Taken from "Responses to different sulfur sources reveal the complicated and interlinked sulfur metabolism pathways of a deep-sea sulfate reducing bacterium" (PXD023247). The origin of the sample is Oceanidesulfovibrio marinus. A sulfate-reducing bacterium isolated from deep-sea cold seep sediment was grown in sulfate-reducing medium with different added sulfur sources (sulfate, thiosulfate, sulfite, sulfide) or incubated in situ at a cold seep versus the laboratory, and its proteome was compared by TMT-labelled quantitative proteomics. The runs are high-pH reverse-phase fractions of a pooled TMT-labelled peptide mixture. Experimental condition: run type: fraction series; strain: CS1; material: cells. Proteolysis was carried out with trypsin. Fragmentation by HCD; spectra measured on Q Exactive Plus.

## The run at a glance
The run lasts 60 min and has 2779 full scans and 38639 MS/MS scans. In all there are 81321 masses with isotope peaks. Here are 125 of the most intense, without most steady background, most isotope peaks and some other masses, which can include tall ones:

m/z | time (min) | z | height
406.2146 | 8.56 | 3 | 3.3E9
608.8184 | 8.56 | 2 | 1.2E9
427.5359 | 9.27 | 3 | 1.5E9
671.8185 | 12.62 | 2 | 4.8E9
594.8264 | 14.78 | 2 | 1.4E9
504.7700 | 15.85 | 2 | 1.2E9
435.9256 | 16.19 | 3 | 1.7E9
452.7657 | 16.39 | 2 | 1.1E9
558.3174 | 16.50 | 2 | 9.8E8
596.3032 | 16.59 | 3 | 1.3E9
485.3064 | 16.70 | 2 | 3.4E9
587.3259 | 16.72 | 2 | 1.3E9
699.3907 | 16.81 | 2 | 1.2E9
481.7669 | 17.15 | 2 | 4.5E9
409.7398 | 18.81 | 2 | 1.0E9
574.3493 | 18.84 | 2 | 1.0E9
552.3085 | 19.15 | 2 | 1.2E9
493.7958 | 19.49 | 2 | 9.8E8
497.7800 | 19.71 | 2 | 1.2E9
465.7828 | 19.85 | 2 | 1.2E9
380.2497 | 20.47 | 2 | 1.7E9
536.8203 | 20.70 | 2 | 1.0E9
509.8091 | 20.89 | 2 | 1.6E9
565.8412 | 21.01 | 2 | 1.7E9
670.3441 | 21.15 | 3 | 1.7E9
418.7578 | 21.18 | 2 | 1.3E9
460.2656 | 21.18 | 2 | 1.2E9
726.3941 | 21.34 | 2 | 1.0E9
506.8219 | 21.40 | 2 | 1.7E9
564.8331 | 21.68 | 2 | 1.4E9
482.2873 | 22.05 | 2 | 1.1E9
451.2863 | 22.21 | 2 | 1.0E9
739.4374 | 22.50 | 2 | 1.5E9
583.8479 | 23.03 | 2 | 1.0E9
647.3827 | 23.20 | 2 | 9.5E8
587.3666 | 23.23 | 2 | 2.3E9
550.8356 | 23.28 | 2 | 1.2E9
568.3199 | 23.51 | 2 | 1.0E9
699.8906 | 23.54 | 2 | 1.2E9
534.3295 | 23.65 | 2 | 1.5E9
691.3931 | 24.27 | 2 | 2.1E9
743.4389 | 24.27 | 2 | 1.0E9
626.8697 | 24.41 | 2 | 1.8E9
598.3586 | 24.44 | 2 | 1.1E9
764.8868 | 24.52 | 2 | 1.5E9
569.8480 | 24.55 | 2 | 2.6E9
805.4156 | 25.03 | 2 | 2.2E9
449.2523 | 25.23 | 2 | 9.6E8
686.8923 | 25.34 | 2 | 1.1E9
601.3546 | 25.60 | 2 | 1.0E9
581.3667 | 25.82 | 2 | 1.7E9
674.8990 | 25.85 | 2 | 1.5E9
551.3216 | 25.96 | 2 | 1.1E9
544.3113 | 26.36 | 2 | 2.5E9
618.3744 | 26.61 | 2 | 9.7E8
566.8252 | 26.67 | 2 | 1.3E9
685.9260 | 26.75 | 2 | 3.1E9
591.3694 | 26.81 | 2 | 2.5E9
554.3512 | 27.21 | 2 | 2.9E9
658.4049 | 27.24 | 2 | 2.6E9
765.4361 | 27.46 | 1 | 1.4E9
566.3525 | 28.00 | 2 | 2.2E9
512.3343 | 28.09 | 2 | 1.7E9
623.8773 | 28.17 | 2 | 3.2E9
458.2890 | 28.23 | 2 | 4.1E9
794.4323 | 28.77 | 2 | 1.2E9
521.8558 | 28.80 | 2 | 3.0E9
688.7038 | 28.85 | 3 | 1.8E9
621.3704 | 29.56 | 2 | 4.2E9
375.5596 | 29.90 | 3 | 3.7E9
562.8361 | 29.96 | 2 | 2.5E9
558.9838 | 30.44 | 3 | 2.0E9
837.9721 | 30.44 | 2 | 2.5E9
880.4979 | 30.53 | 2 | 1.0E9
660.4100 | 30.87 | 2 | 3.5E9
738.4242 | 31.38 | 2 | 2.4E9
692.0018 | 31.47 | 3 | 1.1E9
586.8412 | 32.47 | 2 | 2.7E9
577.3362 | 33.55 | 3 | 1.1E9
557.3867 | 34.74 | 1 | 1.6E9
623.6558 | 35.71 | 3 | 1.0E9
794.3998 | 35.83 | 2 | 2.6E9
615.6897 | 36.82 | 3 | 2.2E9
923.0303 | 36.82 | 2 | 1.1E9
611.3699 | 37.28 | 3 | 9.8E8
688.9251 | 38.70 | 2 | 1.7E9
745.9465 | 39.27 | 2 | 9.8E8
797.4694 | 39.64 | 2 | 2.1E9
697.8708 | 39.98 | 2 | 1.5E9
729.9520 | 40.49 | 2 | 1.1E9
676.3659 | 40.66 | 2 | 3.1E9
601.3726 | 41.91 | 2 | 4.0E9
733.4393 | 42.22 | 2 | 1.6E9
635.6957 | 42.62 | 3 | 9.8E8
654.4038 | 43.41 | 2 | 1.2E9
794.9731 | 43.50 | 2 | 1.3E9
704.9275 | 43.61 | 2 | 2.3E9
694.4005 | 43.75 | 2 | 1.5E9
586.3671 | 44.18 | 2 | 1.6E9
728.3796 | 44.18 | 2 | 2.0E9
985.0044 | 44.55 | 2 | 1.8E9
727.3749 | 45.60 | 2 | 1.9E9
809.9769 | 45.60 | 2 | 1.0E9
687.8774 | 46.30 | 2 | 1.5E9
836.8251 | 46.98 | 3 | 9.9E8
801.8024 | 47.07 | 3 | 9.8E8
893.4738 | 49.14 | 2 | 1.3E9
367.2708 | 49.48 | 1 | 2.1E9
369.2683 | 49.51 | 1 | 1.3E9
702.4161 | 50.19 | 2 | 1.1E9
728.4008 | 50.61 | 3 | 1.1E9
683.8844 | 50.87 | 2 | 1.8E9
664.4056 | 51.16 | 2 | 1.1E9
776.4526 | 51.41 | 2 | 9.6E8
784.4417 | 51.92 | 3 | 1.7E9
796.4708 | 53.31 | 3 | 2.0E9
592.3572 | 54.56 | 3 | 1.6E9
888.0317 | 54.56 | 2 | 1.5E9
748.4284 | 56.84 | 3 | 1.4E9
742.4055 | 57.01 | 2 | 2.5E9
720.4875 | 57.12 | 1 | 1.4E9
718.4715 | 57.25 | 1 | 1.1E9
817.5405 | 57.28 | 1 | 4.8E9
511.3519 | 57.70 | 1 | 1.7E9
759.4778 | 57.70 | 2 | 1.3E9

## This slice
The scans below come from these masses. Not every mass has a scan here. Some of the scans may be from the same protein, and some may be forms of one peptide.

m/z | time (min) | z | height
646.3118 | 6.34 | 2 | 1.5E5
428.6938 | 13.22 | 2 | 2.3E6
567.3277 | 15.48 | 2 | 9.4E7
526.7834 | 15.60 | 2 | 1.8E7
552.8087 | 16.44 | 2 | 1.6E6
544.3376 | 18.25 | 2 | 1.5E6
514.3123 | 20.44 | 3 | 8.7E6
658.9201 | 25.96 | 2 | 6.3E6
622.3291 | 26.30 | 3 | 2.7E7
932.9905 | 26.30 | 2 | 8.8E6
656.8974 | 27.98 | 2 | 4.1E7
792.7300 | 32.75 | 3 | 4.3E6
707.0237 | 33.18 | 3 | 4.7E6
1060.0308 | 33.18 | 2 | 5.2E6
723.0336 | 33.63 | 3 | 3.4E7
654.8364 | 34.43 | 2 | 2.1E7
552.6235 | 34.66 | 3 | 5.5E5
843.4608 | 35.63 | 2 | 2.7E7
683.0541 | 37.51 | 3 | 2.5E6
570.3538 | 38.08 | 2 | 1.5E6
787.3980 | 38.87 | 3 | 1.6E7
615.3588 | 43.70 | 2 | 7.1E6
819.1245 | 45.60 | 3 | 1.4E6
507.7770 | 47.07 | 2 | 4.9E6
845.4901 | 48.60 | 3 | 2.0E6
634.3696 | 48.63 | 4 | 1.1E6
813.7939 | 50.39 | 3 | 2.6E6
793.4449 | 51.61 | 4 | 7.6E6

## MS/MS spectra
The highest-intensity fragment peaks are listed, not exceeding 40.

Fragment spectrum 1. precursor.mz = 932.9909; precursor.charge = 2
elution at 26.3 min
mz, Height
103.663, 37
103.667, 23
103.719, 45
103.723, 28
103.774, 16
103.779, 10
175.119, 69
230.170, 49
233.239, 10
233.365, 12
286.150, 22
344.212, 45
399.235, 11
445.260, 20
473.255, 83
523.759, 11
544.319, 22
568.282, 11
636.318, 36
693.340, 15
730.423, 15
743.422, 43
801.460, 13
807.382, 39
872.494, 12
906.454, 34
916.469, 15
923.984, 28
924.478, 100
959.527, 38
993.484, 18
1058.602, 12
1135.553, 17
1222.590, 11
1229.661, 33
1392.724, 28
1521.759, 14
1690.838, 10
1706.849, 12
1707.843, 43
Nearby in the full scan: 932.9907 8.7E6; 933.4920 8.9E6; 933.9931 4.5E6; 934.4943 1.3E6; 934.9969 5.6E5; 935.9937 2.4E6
Shortlist:
1) [+229.1629]-NEYGNVSAASVGAIQR [99%]
From: DUF853 family protein (E8L03_16895, A0ABX6NJV7)
Fragment assignments: 175.12 = y1, 544.32 = y5, 730.42 = y7, 801.46 = y8, 872.49 = y9, 959.53 = y10, 1058.60 = y11, 1229.66 = y13, 1392.72 = y14, 1521.76 = y15, 344.21 = b1, 473.26 = b2, 636.32 = b3, 693.34 = b4, 807.38 = b5, 906.45 = b6, 993.48 = b7, 1135.55 = b9, 1222.59 = b10, 286.15 = y2-NH3, 399.24 = y3-NH3, 445.26 = a2, 923.98 = p-H2O++, 924.48 = p-NH3++, 230.17 = whole tag

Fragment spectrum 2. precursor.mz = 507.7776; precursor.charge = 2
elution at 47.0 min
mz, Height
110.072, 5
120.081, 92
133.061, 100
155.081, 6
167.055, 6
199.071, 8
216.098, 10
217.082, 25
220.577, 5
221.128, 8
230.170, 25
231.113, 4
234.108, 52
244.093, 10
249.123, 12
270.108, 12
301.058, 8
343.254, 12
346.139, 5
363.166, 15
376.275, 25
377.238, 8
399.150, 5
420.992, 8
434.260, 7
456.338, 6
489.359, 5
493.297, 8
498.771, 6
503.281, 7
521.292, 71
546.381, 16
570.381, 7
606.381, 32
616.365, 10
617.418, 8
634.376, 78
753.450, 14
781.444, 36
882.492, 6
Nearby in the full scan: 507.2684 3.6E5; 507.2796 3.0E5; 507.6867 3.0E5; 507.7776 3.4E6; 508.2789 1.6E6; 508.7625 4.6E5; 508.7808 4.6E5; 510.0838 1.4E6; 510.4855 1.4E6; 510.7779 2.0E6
Shortlist:
1) [+229.1629]-FGSIFTN [99%]
From: Alanine--glyoxylate aminotransferase family protein (E8L03_19255, A0ABX6NMI2)
Fragment assignments: 133.06 = y1, 234.11 = y2, 377.24 = b1, 434.26 = b2, 521.29 = b3, 634.38 = b4, 781.44 = b5, 882.49 = b6, 216.10 = y2-H2O, 217.08 = y2-NH3, 363.17 = y3-H2O, 503.28 = b3-H2O, 616.37 = b4-H2O, 493.30 = a3, 606.38 = a4, 753.45 = a5, 498.77 = p-H2O++, 221.13 = internal FT-CO, 231.11 = internal FT-H2O, 249.12 = internal FT, 120.08 = immonium F, 230.17 = whole tag

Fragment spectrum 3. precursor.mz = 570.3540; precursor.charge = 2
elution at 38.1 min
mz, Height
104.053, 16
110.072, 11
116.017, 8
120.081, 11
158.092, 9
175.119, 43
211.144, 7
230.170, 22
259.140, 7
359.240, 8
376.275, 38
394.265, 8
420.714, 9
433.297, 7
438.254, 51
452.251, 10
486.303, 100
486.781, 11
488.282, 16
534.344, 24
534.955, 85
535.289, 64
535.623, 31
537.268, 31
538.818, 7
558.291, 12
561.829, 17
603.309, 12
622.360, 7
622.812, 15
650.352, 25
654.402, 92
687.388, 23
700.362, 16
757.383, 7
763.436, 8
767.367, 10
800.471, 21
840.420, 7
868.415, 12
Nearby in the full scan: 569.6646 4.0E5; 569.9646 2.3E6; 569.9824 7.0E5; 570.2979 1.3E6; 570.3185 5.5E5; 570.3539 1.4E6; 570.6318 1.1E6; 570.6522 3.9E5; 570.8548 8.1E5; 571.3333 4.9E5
Shortlist: unknown

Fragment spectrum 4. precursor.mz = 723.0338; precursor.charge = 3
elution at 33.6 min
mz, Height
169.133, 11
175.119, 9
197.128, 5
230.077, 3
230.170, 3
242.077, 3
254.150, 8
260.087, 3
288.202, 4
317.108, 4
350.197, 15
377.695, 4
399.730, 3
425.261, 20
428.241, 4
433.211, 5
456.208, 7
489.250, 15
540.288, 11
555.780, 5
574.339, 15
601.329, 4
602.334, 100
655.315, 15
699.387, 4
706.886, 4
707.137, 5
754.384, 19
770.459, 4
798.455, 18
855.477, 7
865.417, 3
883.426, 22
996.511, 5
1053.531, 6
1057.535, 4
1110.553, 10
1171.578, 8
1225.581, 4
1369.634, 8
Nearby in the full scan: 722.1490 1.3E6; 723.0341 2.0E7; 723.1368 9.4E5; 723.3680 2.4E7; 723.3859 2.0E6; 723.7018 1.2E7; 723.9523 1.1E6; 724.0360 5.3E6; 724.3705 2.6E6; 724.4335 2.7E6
Shortlist:
1) [+229.1629]-DSGLPVGSDGGLEVDDHLR [99%]
From: Pyridine nucleotide-disulfide oxidoreductase (DQK91_19245, A0A6P1ZDZ0)
Fragment assignments: 175.12 = y1, 288.20 = y2, 425.26 = y3, 540.29 = y4, 655.32 = y5, 754.38 = y6, 377.70 = y6++, 883.43 = y7, 996.51 = y8, 1053.53 = y9, 1110.55 = y10, 555.78 = y10++, 1225.58 = y11, 1369.63 = y13, 489.25 = b3, 602.33 = b4, 699.39 = b5, 798.46 = b6, 855.48 = b7, 1057.54 = b9, 1171.58 = b11, 865.42 = y7-H2O, 433.21 = y7-H2O++, 574.34 = a4, 770.46 = a6, 169.13 = internal PV-CO, 197.13 = internal PV, 230.08 = internal DGG, 242.08 = internal GSD-H2O, 254.15 = internal PVG, 260.09 = internal GSD, 317.11 = internal GSDG, 456.21 = internal PVGSD, 230.17 = whole tag

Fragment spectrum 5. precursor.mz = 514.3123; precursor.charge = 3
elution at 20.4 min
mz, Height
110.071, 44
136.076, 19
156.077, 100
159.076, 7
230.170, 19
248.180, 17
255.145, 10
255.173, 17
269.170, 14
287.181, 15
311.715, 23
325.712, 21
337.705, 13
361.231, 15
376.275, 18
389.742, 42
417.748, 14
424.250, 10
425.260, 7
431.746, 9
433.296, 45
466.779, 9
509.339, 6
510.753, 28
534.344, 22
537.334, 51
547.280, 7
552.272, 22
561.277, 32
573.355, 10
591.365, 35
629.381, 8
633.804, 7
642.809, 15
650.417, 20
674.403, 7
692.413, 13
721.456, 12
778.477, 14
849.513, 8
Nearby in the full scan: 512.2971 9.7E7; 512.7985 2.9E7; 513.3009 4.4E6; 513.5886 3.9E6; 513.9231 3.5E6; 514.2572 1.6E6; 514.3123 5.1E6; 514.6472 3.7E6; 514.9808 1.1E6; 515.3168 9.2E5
Shortlist:
1) [+229.1629]-HGLIAGATGTGK[+229.1629] [99%]
From: DUF853 family protein (E8L03_16895, A0ABX6NJV7)
Fragment assignments: 376.28 = y1, 433.30 = y2, 534.34 = y3, 591.37 = y4, 692.41 = y5, 424.25 = b2, 537.33 = b3, 269.17 = b3++, 650.42 = b4, 325.71 = b4++, 721.46 = b5, 361.23 = b5++, 778.48 = b6, 389.74 = b6++, 849.51 = b7, 425.26 = b7++, 573.36 = y4-H2O, 287.18 = y4-H2O++, 674.40 = y5-H2O, 337.71 = y5-H2O++, 466.78 = b8-H2O++, 509.34 = a3, 159.08 = internal TG, 110.07 = immonium H, 230.17 = whole tag

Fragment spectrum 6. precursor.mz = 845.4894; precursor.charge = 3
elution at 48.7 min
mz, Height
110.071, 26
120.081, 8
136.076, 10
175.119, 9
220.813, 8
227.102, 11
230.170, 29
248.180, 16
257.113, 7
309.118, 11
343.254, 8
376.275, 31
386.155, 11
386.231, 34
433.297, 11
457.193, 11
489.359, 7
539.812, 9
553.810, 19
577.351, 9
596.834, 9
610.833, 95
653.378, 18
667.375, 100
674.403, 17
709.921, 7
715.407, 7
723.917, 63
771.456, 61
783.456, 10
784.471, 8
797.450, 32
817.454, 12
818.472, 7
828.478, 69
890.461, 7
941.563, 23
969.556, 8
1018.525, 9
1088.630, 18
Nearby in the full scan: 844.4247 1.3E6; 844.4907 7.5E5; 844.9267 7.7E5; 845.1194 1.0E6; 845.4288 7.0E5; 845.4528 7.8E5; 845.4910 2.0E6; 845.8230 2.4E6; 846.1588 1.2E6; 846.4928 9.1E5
Shortlist:
1) [+229.1629]-AVEIAAAGGHNLLFLGPPGSGK[+229.1629] [99%]
From: ATP-binding protein (E8L03_12860, A0ABX6NI81)
Fragment assignments: 376.28 = y1, 433.30 = y2, 577.35 = y4, 674.40 = y5, 771.46 = y6, 386.23 = y6++, 828.48 = y7, 941.56 = y8, 1088.63 = y9, 783.46 = y13++, 784.47 = b6, 969.56 = b9, 553.81 = b10++, 610.83 = b11++, 667.38 = b12++, 723.92 = b13++, 797.45 = b14++, 715.41 = b13-NH3++, 110.07 = immonium H, 120.08 = immonium F, 230.17 = whole tag

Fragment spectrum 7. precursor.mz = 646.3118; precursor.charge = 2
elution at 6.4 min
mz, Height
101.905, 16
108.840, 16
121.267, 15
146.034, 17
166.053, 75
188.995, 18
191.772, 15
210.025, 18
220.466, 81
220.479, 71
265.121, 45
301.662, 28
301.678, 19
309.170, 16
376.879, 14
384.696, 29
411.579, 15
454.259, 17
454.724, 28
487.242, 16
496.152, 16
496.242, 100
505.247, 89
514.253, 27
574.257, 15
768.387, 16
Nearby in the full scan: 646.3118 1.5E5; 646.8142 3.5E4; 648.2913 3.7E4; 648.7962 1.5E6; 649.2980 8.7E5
Shortlist: no peptide assigned

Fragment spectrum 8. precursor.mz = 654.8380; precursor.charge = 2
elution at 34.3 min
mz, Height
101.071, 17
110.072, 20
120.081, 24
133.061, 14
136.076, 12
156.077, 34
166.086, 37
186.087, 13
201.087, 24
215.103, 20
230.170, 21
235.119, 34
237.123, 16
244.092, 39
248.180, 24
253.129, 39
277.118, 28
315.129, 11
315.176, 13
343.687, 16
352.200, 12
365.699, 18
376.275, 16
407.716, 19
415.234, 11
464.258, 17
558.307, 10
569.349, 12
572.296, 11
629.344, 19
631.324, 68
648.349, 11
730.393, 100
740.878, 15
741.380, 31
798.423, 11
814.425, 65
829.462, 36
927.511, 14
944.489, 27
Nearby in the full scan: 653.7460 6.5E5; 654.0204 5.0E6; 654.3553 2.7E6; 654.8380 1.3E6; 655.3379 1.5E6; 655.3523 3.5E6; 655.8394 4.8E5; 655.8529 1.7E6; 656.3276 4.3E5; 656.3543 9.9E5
Shortlist:
1) [+229.1629]-QASDVVDQAF [99%]
From: Uncharacterized protein (E8L03_06895, A0ABX6NDJ5)
Fragment assignments: 166.09 = y1, 237.12 = y2, 631.32 = b4, 730.39 = b5, 829.46 = b6, 944.49 = b7, 315.13 = internal DQA, 101.07 = immonium Q, 120.08 = immonium F, 230.17 = whole tag

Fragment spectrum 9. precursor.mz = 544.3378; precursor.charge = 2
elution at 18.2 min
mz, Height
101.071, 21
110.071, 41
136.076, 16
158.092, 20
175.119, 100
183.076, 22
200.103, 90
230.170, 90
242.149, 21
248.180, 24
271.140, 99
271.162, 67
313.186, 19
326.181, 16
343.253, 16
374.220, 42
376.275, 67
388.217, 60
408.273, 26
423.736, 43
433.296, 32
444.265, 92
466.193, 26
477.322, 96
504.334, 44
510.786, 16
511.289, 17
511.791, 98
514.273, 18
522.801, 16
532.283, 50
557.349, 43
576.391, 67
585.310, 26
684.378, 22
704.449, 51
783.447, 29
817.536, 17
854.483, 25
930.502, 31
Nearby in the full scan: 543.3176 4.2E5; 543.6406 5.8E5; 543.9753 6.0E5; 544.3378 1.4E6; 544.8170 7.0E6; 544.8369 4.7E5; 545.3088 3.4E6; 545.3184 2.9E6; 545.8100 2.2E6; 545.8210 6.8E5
Shortlist:
1) AQALQVTK[+229.1629] [99%]
From: Conjugal transfer protein TraB (DQK91_13910, A0A6P1ZFE7)
Fragment assignments: 376.28 = y1, 477.32 = y2, 576.39 = y3, 704.45 = y4, 817.54 = y5, 200.10 = b2, 271.14 = b3, 183.08 = b2-NH3, 313.19 = internal QAL, 101.07 = immonium Q, 230.17 = whole tag

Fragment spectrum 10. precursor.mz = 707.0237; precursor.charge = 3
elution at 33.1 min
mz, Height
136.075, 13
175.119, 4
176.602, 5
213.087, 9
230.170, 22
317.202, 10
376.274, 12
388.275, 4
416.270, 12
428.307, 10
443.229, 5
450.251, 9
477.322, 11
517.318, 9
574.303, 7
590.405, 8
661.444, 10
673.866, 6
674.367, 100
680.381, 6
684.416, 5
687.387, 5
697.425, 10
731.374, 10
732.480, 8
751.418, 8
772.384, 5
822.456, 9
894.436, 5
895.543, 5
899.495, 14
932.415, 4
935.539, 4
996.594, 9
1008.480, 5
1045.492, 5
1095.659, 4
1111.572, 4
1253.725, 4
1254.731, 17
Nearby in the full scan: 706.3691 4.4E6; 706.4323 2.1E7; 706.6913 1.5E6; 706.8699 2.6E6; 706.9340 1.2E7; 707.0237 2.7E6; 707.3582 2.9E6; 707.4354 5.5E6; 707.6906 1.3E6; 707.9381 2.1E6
Shortlist:
1) [+229.1629]-TLDDGYNPDPAVENTIR [90%]
From: ABC transporter substrate-binding protein (E8L03_19960, A0ABX6NLX7)
Fragment assignments: 175.12 = y1, 899.50 = y8, 450.25 = y8++, 1111.57 = y10, 731.37 = b5, 894.44 = b6, 1008.48 = b7, 136.08 = immonium Y, 230.17 = whole tag
Probable co-eluting peptide: [+229.1629]-SVTYAALTK[+229.1629] [z=2] - 376.27 = y1, 416.27 = b2, 477.32 = y2, 517.32 = b3, 590.41 = y3, 661.44 = y4, 680.38 = b4, 732.48 = y5, 751.42 = b5, 822.46 = b6, 895.54 = y6, 935.54 = b7, 996.59 = y7, 1095.66 = y8

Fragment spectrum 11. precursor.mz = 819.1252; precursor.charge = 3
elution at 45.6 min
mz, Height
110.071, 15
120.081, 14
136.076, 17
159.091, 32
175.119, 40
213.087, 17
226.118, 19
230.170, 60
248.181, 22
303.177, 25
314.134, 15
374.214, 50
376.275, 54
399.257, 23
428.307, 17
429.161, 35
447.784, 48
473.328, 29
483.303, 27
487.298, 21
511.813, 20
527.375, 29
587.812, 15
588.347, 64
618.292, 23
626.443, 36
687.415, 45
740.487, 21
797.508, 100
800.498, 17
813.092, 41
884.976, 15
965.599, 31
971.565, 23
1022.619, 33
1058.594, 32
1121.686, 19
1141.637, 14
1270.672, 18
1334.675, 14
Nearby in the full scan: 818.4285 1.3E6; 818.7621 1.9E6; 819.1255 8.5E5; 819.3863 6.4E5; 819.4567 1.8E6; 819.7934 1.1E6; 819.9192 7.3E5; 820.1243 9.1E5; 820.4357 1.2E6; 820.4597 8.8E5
Shortlist:
1) [+229.1629]-VVVVGGGPAGVEM[+15.9949]SGNLVTLAQR [99%]
From: Pyridine nucleotide-disulfide oxidoreductase (DQK91_19245, A0A6P1ZDZ0)
Fragment assignments: 175.12 = y1, 303.18 = y2, 374.21 = y3, 487.30 = y4, 588.35 = y5, 687.42 = y6, 800.50 = y7, 971.57 = y9, 1058.59 = y10, 1334.68 = y12, 428.31 = b2, 527.38 = b3, 626.44 = b4, 740.49 = b6, 797.51 = b7, 965.60 = b9, 1022.62 = b10, 1121.69 = b11, 1141.64 = y11-CH4SO, 1270.67 = y12-CH4SO, 226.12 = internal GPA, 230.17 = whole tag

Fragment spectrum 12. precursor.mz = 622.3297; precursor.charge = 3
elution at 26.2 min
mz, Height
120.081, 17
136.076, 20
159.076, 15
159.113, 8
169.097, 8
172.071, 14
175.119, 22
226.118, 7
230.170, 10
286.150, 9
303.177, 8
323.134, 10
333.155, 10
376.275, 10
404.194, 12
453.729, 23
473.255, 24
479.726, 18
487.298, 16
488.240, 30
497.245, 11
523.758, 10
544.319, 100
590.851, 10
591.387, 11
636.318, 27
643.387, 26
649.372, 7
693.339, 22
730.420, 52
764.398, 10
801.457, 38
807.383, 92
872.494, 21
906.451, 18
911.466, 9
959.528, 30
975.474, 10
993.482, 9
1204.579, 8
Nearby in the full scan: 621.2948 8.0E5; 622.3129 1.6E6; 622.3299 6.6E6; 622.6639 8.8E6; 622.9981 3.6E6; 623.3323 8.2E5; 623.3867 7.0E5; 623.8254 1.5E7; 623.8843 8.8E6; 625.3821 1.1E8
The same neutral mass as scan 1, in a different charge state and at about the same time. Recurring here: that scan's b6, b7, y1, y5, y7, y8, y9 and y10.
Shortlist:
1) [+229.1629]-NEYGNVSAASVGAIQR [99%]
From: DUF853 family protein (E8L03_16895, A0ABX6NJV7)
Fragment assignments: 175.12 = y1, 303.18 = y2, 487.30 = y4, 544.32 = y5, 643.39 = y6, 730.42 = y7, 801.46 = y8, 872.49 = y9, 959.53 = y10, 473.26 = b2, 636.32 = b3, 693.34 = b4, 807.38 = b5, 906.45 = b6, 993.48 = b7, 286.15 = y2-NH3, 975.47 = b7-H2O, 1204.58 = b10-H2O, 159.08 = internal SA, 172.07 = internal GN, 136.08 = immonium Y, 230.17 = whole tag

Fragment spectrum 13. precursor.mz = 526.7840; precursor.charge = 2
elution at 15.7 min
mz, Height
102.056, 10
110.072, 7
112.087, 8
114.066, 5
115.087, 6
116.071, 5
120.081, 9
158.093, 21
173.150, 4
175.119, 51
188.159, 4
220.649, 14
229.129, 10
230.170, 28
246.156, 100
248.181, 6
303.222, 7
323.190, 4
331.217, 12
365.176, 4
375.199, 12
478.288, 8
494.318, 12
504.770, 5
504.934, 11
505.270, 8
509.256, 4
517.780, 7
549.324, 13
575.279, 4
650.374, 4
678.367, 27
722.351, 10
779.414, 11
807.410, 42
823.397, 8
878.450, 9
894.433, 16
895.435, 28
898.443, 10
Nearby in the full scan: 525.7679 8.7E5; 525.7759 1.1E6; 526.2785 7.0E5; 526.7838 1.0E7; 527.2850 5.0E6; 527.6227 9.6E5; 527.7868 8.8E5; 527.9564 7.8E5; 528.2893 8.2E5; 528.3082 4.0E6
Shortlist:
1) [+229.1629]-TFAEEAR [99%]
From: histidine kinase (E8L03_10700, A0ABX6NI55)
Fragment assignments: 175.12 = y1, 246.16 = y2, 375.20 = y3, 575.28 = y5, 722.35 = y6, 331.22 = b1, 478.29 = b2, 549.32 = b3, 678.37 = b4, 807.41 = b5, 878.45 = b6, 158.09 = y1-NH3, 229.13 = y2-NH3, 303.22 = a1, 650.37 = a4, 779.41 = a5, 517.78 = p-H2O++, 102.06 = immonium E, 112.09 = immonium R-NH3, 120.08 = immonium F, 230.17 = whole tag

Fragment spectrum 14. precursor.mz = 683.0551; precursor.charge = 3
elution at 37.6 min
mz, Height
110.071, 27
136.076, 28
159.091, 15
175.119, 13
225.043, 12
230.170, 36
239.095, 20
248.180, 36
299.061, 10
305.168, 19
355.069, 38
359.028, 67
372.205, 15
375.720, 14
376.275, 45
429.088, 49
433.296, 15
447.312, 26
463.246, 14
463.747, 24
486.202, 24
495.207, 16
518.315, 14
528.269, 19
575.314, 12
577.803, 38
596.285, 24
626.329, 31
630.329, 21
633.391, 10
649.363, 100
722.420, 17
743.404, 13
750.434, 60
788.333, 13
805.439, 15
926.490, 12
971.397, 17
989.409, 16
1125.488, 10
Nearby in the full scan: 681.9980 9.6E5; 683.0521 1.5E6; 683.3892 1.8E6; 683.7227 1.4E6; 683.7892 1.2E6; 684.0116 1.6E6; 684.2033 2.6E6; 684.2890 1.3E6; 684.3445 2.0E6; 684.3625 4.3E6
Shortlist:
1) [+229.1629]-DK[+229.1629]GYLFDPGYGK[+229.1629] [90%]
From: Alanine--glyoxylate aminotransferase family protein (E8L03_19255, A0ABX6NMI2)
Fragment assignments: 376.28 = y1, 433.30 = y2, 750.43 = y5, 375.72 = y5++, 518.32 = b5++, 649.36 = b7++, 136.08 = immonium Y, 230.17 = whole tag

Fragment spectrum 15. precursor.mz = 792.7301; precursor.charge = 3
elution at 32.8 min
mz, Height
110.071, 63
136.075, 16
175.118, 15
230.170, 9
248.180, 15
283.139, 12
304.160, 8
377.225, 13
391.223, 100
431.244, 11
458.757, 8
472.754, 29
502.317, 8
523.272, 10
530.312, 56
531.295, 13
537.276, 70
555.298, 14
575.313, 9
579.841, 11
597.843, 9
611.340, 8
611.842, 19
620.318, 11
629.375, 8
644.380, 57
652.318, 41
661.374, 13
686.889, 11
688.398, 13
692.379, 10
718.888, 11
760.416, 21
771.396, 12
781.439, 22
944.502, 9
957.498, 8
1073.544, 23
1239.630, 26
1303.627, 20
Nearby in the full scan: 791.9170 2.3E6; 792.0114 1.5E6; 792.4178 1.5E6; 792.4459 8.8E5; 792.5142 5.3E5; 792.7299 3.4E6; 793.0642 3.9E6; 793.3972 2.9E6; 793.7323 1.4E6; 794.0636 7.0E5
Shortlist:
1) [+229.1629]-TEALHYEPGQAM[+15.9949]DLASLER [99%]
From: Alanine--glyoxylate aminotransferase family protein (E8L03_19255, A0ABX6NMI2)
Fragment assignments: 175.12 = y1, 304.16 = y2, 575.31 = y5, 688.40 = y6, 1303.63 = y12, 652.32 = y12++, 531.30 = b3, 644.38 = b4, 781.44 = b5, 391.22 = b5++, 944.50 = b6, 472.75 = b6++, 1073.54 = b7, 537.28 = b7++, 957.50 = y9-CH4SO, 1239.63 = y12-CH4SO, 620.32 = y12-CH4SO++, 771.40 = p-CH4SO+++, 283.14 = internal PGQ, 110.07 = immonium H, 136.08 = immonium Y, 230.17 = whole tag

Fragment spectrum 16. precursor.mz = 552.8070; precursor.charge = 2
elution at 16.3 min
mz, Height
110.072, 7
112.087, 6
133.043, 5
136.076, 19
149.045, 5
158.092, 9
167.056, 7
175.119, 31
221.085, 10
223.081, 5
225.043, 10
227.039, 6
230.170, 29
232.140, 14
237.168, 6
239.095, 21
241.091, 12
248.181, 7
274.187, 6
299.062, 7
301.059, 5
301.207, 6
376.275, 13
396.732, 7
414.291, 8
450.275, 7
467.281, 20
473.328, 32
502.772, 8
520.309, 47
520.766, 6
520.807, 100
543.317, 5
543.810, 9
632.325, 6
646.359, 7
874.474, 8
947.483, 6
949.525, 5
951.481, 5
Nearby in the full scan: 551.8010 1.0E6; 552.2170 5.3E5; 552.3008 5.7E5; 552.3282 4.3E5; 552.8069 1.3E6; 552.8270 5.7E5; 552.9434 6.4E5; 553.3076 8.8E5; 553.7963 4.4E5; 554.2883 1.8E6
Shortlist: no peptide assigned

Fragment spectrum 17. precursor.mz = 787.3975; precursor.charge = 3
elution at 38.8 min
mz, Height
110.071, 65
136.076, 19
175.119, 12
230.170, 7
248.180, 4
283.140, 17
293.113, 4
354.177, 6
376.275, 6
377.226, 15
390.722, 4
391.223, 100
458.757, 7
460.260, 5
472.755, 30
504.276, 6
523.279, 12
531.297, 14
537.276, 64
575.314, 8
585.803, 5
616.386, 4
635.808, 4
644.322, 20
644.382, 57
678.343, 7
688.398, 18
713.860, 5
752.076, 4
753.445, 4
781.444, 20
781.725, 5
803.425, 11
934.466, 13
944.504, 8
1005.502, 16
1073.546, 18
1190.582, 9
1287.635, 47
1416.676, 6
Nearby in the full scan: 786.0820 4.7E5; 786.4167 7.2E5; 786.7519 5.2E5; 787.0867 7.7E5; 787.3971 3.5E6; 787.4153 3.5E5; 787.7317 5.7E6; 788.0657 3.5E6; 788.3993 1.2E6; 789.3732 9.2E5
Relative to scan 15, the neutral mass is about 16.00 Da lighter. The peaks in common include that scan's b5++, b6, b6++, b7, b7++, y1, y5 and y6. Shifted by that mass, divided by the ion's charge: scan 15's y12 to 1287.64, y12++ to 644.32.
Shortlist:
1) [+229.1629]-TEALHYEPGQAMDLASLER [99%]
From: Alanine--glyoxylate aminotransferase family protein (E8L03_19255, A0ABX6NMI2)
Fragment assignments: 175.12 = y1, 504.28 = y4, 575.31 = y5, 688.40 = y6, 803.43 = y7, 934.47 = y8, 1005.50 = y9, 1190.58 = y11, 1287.64 = y12, 644.32 = y12++, 1416.68 = y13, 460.26 = b2, 531.30 = b3, 644.38 = b4, 781.44 = b5, 391.22 = b5++, 944.50 = b6, 472.76 = b6++, 1073.55 = b7, 537.28 = b7++, 585.80 = b8++, 678.34 = b10++, 713.86 = b11++, 635.81 = y12-NH3++, 616.39 = a4, 753.45 = a5, 781.73 = p-NH3+++, 283.14 = internal PGQ, 293.11 = internal YE, 354.18 = internal PGQA, 110.07 = immonium H, 136.08 = immonium Y, 230.17 = whole tag

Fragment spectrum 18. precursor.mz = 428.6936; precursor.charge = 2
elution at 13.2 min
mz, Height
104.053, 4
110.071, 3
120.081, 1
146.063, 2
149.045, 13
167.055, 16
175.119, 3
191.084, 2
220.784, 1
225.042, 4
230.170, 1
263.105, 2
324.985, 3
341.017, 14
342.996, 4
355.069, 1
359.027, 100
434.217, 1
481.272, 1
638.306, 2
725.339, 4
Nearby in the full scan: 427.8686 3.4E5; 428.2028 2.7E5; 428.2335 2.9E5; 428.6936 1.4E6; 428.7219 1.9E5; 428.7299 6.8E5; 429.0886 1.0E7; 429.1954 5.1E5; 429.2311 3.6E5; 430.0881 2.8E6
Shortlist: unknown

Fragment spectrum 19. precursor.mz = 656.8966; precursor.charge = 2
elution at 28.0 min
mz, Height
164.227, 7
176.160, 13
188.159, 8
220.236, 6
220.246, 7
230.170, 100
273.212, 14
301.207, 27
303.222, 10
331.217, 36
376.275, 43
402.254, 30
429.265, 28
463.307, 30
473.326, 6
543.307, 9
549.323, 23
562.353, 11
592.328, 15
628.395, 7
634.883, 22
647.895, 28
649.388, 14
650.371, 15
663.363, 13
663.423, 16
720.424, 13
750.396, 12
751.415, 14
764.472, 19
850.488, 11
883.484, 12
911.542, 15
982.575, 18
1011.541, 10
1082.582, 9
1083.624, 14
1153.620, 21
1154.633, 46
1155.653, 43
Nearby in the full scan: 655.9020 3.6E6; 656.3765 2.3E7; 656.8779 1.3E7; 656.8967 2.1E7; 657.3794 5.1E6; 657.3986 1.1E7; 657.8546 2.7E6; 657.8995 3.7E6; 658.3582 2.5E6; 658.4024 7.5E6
Shortlist:
1) [+229.1629]-ATLTYASK[+229.1629] [50%]
From: DUF3987 domain-containing protein (E8L03_10880, A0ABX6NH78), if the peptide is right
Fragment assignments: 376.28 = y1, 463.31 = y2, 911.54 = y6, 301.21 = b1, 402.25 = b2, 850.49 = b6, 273.21 = a1, 647.90 = p-H2O++, 230.17 = whole tag
Probable co-eluting peptide: [+229.1629]-AQYASWK[+229.1629] [z=2] - 429.27 = b2, 562.35 = y2, 592.33 = b3, 649.39 = y3, 663.36 = b4, 720.42 = y4, 750.40 = b5, 883.48 = y5, 1011.54 = y6

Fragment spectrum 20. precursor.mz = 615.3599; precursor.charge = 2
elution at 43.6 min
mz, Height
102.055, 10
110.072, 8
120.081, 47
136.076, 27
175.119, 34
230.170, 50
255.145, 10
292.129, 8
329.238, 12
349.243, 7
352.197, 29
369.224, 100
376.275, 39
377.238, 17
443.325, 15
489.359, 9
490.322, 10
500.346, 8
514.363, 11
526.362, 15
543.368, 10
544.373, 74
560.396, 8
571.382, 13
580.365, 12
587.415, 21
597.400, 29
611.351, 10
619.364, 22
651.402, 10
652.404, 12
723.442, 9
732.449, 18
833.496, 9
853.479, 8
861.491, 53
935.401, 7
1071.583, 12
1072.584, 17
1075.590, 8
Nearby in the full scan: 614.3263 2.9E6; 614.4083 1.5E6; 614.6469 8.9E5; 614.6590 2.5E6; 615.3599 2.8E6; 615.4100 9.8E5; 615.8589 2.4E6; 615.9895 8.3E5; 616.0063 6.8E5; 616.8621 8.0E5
Shortlist:
1) [+229.1629]-FLELEPPR [99%]
From: Adenosylcobinamide kinase (E8L03_15530, A0ABX6NJF1)
Fragment assignments: 175.12 = y1, 369.22 = y3, 611.35 = y5, 853.48 = y7, 377.24 = b1, 490.32 = b2, 619.36 = b3, 732.45 = b4, 861.49 = b5, 255.15 = y2-NH3, 352.20 = y3-NH3, 349.24 = a1, 833.50 = a5, 102.06 = immonium E, 120.08 = immonium F, 230.17 = whole tag

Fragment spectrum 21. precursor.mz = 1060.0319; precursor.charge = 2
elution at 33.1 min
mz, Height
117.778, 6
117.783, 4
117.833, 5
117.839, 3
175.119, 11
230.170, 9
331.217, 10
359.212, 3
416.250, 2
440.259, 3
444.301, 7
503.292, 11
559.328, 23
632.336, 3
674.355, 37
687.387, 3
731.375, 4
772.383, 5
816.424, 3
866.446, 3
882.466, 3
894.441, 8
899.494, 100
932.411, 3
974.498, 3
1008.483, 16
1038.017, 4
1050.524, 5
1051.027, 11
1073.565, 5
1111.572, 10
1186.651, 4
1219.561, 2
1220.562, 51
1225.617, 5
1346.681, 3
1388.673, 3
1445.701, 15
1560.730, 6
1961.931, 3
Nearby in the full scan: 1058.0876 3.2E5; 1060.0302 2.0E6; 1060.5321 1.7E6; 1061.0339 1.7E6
The same neutral mass as scan 10, at another charge and at about the same time. The peaks in common include scan 10's b5, b6, b7, y1, y8 and y10.
Shortlist:
1) [+229.1629]-TLDDGYNPDPAVENTIR [99%]
From: ABC transporter substrate-binding protein (E8L03_19960, A0ABX6NLX7)
Fragment assignments: 175.12 = y1, 503.29 = y4, 632.34 = y5, 899.49 = y8, 1111.57 = y10, 1225.62 = y11, 1445.70 = y13, 1560.73 = y14, 331.22 = b1, 444.30 = b2, 559.33 = b3, 674.36 = b4, 731.38 = b5, 894.44 = b6, 1008.48 = b7, 1220.56 = b9, 882.47 = y8-NH3, 866.45 = a6, 1051.03 = p-H2O++, 230.17 = whole tag

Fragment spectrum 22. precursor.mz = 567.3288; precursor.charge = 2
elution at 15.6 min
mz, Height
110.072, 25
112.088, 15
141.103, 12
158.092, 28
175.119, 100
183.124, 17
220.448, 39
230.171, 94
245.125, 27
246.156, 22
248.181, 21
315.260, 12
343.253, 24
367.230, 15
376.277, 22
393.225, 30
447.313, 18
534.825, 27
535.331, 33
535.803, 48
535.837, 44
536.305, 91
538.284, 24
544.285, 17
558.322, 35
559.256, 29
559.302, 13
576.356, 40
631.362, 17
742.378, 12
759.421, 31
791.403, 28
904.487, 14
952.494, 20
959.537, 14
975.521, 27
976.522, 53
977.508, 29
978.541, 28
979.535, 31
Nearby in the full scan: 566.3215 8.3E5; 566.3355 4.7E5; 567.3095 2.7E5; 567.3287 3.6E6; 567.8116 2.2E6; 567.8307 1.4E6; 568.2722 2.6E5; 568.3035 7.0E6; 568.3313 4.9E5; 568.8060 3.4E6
Shortlist:
1) [+229.1629]-LSSNQISR [98%]
From: Diguanylate phosphodiesterase (DQK91_01710, A0A6P1ZLJ6)
Fragment assignments: 175.12 = y1, 791.40 = y7, 343.25 = b1, 631.36 = b4, 759.42 = b5, 959.54 = b7, 158.09 = y1-NH3, 245.13 = y2-NH3, 315.26 = a1, 558.32 = p-H2O++, 112.09 = immonium R-NH3, 230.17 = whole tag

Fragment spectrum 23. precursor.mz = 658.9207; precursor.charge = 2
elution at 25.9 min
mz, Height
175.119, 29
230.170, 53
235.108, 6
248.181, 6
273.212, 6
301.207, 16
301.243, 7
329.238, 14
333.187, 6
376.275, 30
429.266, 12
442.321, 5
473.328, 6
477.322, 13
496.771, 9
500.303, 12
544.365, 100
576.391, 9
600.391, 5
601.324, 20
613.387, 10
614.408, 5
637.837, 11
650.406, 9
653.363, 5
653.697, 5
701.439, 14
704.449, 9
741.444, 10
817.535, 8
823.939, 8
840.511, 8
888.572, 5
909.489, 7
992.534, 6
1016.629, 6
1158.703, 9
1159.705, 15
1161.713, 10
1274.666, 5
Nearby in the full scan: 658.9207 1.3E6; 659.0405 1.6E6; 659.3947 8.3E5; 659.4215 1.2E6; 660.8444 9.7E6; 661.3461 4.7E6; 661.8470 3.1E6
Compared with scan 9, this peptide measures about 229.17 Da heavier. The peaks in common include scan 9's y1, y2, y3, y4 and y5. Moved by the same mass: scan 9's b2 to 429.27, b3 to 500.30.
Shortlist:
1) [+229.1629]-AQALQVTK[+229.1629] [99%]
From: Conjugal transfer protein TraB (DQK91_13910, A0A6P1ZFE7)
Fragment assignments: 376.28 = y1, 477.32 = y2, 576.39 = y3, 704.45 = y4, 817.54 = y5, 888.57 = y6, 1016.63 = y7, 301.21 = b1, 429.27 = b2, 500.30 = b3, 613.39 = b4, 741.44 = b5, 840.51 = b6, 273.21 = a1, 650.41 = p-NH3++, 230.17 = whole tag

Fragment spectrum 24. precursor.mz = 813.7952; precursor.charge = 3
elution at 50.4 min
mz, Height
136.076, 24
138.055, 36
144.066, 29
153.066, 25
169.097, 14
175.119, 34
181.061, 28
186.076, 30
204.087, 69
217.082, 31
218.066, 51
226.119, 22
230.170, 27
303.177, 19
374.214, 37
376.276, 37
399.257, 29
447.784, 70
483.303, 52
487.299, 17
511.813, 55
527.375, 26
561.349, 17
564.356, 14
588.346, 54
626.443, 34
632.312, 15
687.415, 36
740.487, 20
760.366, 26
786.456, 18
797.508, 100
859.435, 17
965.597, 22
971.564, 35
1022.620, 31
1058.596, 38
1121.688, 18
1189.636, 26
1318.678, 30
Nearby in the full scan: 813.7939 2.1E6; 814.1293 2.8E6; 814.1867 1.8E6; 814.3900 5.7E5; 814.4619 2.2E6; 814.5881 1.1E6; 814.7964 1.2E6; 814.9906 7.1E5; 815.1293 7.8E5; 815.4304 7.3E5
Against scan 11, the neutral mass is about 15.99 Da lighter. The peaks in common include that scan's y1, y2, y3, y4, y5, y6, y9 and y10. Shifted by that mass: scan 11's y12 to 1318.68.
Shortlist:
1) [+229.1629]-VVVVGGGPAGVEMSGNLVTLAQR [99%]
From: Pyridine nucleotide-disulfide oxidoreductase (DQK91_19245, A0A6P1ZDZ0)
Fragment assignments: 175.12 = y1, 303.18 = y2, 374.21 = y3, 487.30 = y4, 588.35 = y5, 687.42 = y6, 971.56 = y9, 1058.60 = y10, 1189.64 = y11, 1318.68 = y12, 527.38 = b3, 626.44 = b4, 740.49 = b6, 797.51 = b7, 965.60 = b9, 1022.62 = b10, 1121.69 = b11, 169.10 = internal PA, 226.12 = internal GPA, 230.17 = whole tag

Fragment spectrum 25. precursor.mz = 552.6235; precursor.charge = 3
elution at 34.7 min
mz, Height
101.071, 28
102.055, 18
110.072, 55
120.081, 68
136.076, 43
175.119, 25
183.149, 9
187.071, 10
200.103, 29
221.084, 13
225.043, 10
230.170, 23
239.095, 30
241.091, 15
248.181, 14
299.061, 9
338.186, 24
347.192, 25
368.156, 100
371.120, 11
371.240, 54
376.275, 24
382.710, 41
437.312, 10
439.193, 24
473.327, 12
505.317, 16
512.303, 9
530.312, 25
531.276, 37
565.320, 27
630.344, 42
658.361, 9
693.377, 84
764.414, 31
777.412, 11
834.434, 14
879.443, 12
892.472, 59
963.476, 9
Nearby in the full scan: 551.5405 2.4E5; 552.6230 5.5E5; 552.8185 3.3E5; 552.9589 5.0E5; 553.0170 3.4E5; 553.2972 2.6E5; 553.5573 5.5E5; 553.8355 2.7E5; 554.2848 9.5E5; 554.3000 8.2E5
Shortlist:
1) [+229.1629]-WDVFGEQGHPVR [99%]
From: DUF853 family protein (E8L03_16895, A0ABX6NJV7)
Fragment assignments: 175.12 = y1, 371.24 = y3, 565.32 = y5, 693.38 = y6, 347.19 = y6++, 879.44 = y8, 531.28 = b2, 630.34 = b3, 777.41 = b4, 834.43 = b5, 963.48 = b6, 187.07 = internal GE, 101.07 = immonium Q, 102.06 = immonium E, 110.07 = immonium H, 120.08 = immonium F, 230.17 = whole tag

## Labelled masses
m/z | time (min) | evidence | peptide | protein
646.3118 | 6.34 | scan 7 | no label | -
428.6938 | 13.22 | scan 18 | no label | -
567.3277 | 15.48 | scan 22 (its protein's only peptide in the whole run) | [+229.1629]-LSSNQISR | Diguanylate phosphodiesterase (A0A6P1ZLJ6) (rests on one peptide)
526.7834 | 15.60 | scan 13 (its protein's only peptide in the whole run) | [+229.1629]-TFAEEAR | histidine kinase (A0ABX6NI55) (rests on one peptide)
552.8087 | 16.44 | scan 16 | no label | -
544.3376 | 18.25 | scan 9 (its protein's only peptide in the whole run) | AQALQVTK[+229.1629] | Conjugal transfer protein TraB (A0A6P1ZFE7) (rests on one peptide)
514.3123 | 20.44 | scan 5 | [+229.1629]-HGLIAGATGTGK[+229.1629] | DUF853 family protein (A0ABX6NJV7)
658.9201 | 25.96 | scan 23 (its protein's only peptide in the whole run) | [+229.1629]-AQALQVTK[+229.1629] | Conjugal transfer protein TraB (A0A6P1ZFE7) (rests on one peptide)
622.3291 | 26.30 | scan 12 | [+229.1629]-NEYGNVSAASVGAIQR | DUF853 family protein (A0ABX6NJV7)
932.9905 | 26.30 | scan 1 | [+229.1629]-NEYGNVSAASVGAIQR | DUF853 family protein (A0ABX6NJV7)
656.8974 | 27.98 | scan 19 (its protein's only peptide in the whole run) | [+229.1629]-ATLTYASK[+229.1629] (uncertain) | DUF3987 domain-containing protein (A0ABX6NH78), if the peptide is right (rests on one peptide)
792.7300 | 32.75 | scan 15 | [+229.1629]-TEALHYEPGQAM[+15.9949]DLASLER | Alanine--glyoxylate aminotransferase family protein (A0ABX6NMI2)
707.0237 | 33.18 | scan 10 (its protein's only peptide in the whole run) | [+229.1629]-TLDDGYNPDPAVENTIR | ABC transporter substrate-binding protein (A0ABX6NLX7) (rests on one peptide)
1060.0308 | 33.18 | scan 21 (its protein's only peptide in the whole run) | [+229.1629]-TLDDGYNPDPAVENTIR | ABC transporter substrate-binding protein (A0ABX6NLX7) (rests on one peptide)
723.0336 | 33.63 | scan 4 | [+229.1629]-DSGLPVGSDGGLEVDDHLR | Pyridine nucleotide-disulfide oxidoreductase (A0A6P1ZDZ0)
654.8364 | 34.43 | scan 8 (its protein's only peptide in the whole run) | [+229.1629]-QASDVVDQAF | Uncharacterized protein (A0ABX6NDJ5) (rests on one peptide)
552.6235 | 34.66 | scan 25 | [+229.1629]-WDVFGEQGHPVR | DUF853 family protein (A0ABX6NJV7)
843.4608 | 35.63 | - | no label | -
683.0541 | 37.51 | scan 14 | [+229.1629]-DK[+229.1629]GYLFDPGYGK[+229.1629] | Alanine--glyoxylate aminotransferase family protein (A0ABX6NMI2)
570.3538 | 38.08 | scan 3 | no label | -
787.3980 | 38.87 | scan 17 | [+229.1629]-TEALHYEPGQAMDLASLER | Alanine--glyoxylate aminotransferase family protein (A0ABX6NMI2)
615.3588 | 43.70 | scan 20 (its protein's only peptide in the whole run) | [+229.1629]-FLELEPPR | Adenosylcobinamide kinase (A0ABX6NJF1) (rests on one peptide)
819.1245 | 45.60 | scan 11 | [+229.1629]-VVVVGGGPAGVEM[+15.9949]SGNLVTLAQR | Pyridine nucleotide-disulfide oxidoreductase (A0A6P1ZDZ0)
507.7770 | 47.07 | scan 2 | [+229.1629]-FGSIFTN | Alanine--glyoxylate aminotransferase family protein (A0ABX6NMI2)
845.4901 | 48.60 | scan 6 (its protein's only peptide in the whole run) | [+229.1629]-AVEIAAAGGHNLLFLGPPGSGK[+229.1629] | ATP-binding protein (A0ABX6NI81) (rests on one peptide)
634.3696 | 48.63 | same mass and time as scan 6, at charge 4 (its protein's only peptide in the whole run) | [+229.1629]-AVEIAAAGGHNLLFLGPPGSGK[+229.1629] | ATP-binding protein (A0ABX6NI81) (rests on one peptide)
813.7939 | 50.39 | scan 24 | [+229.1629]-VVVVGGGPAGVEMSGNLVTLAQR | Pyridine nucleotide-disulfide oxidoreductase (A0A6P1ZDZ0)
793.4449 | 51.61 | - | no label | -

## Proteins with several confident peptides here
- Scans 1, 5, 12 and 25: 3 peptides of DUF853 family protein (E8L03_16895, A0ABX6NJV7). These scans cover residues 27-38, 100-111 and 172-187 of its 491 residues.
- Scans 2, 14, 15 and 17: 3 peptides of Alanine--glyoxylate aminotransferase family protein (E8L03_19255, A0ABX6NMI2). These scans cover residues 43-49, 112-130 and 328-339 of its 383 residues.
- Scans 4, 11 and 24: 2 peptides of Pyridine nucleotide-disulfide oxidoreductase (DQK91_19245, A0A6P1ZDZ0). These scans cover residues 236-258 and 339-357 of its 466 residues.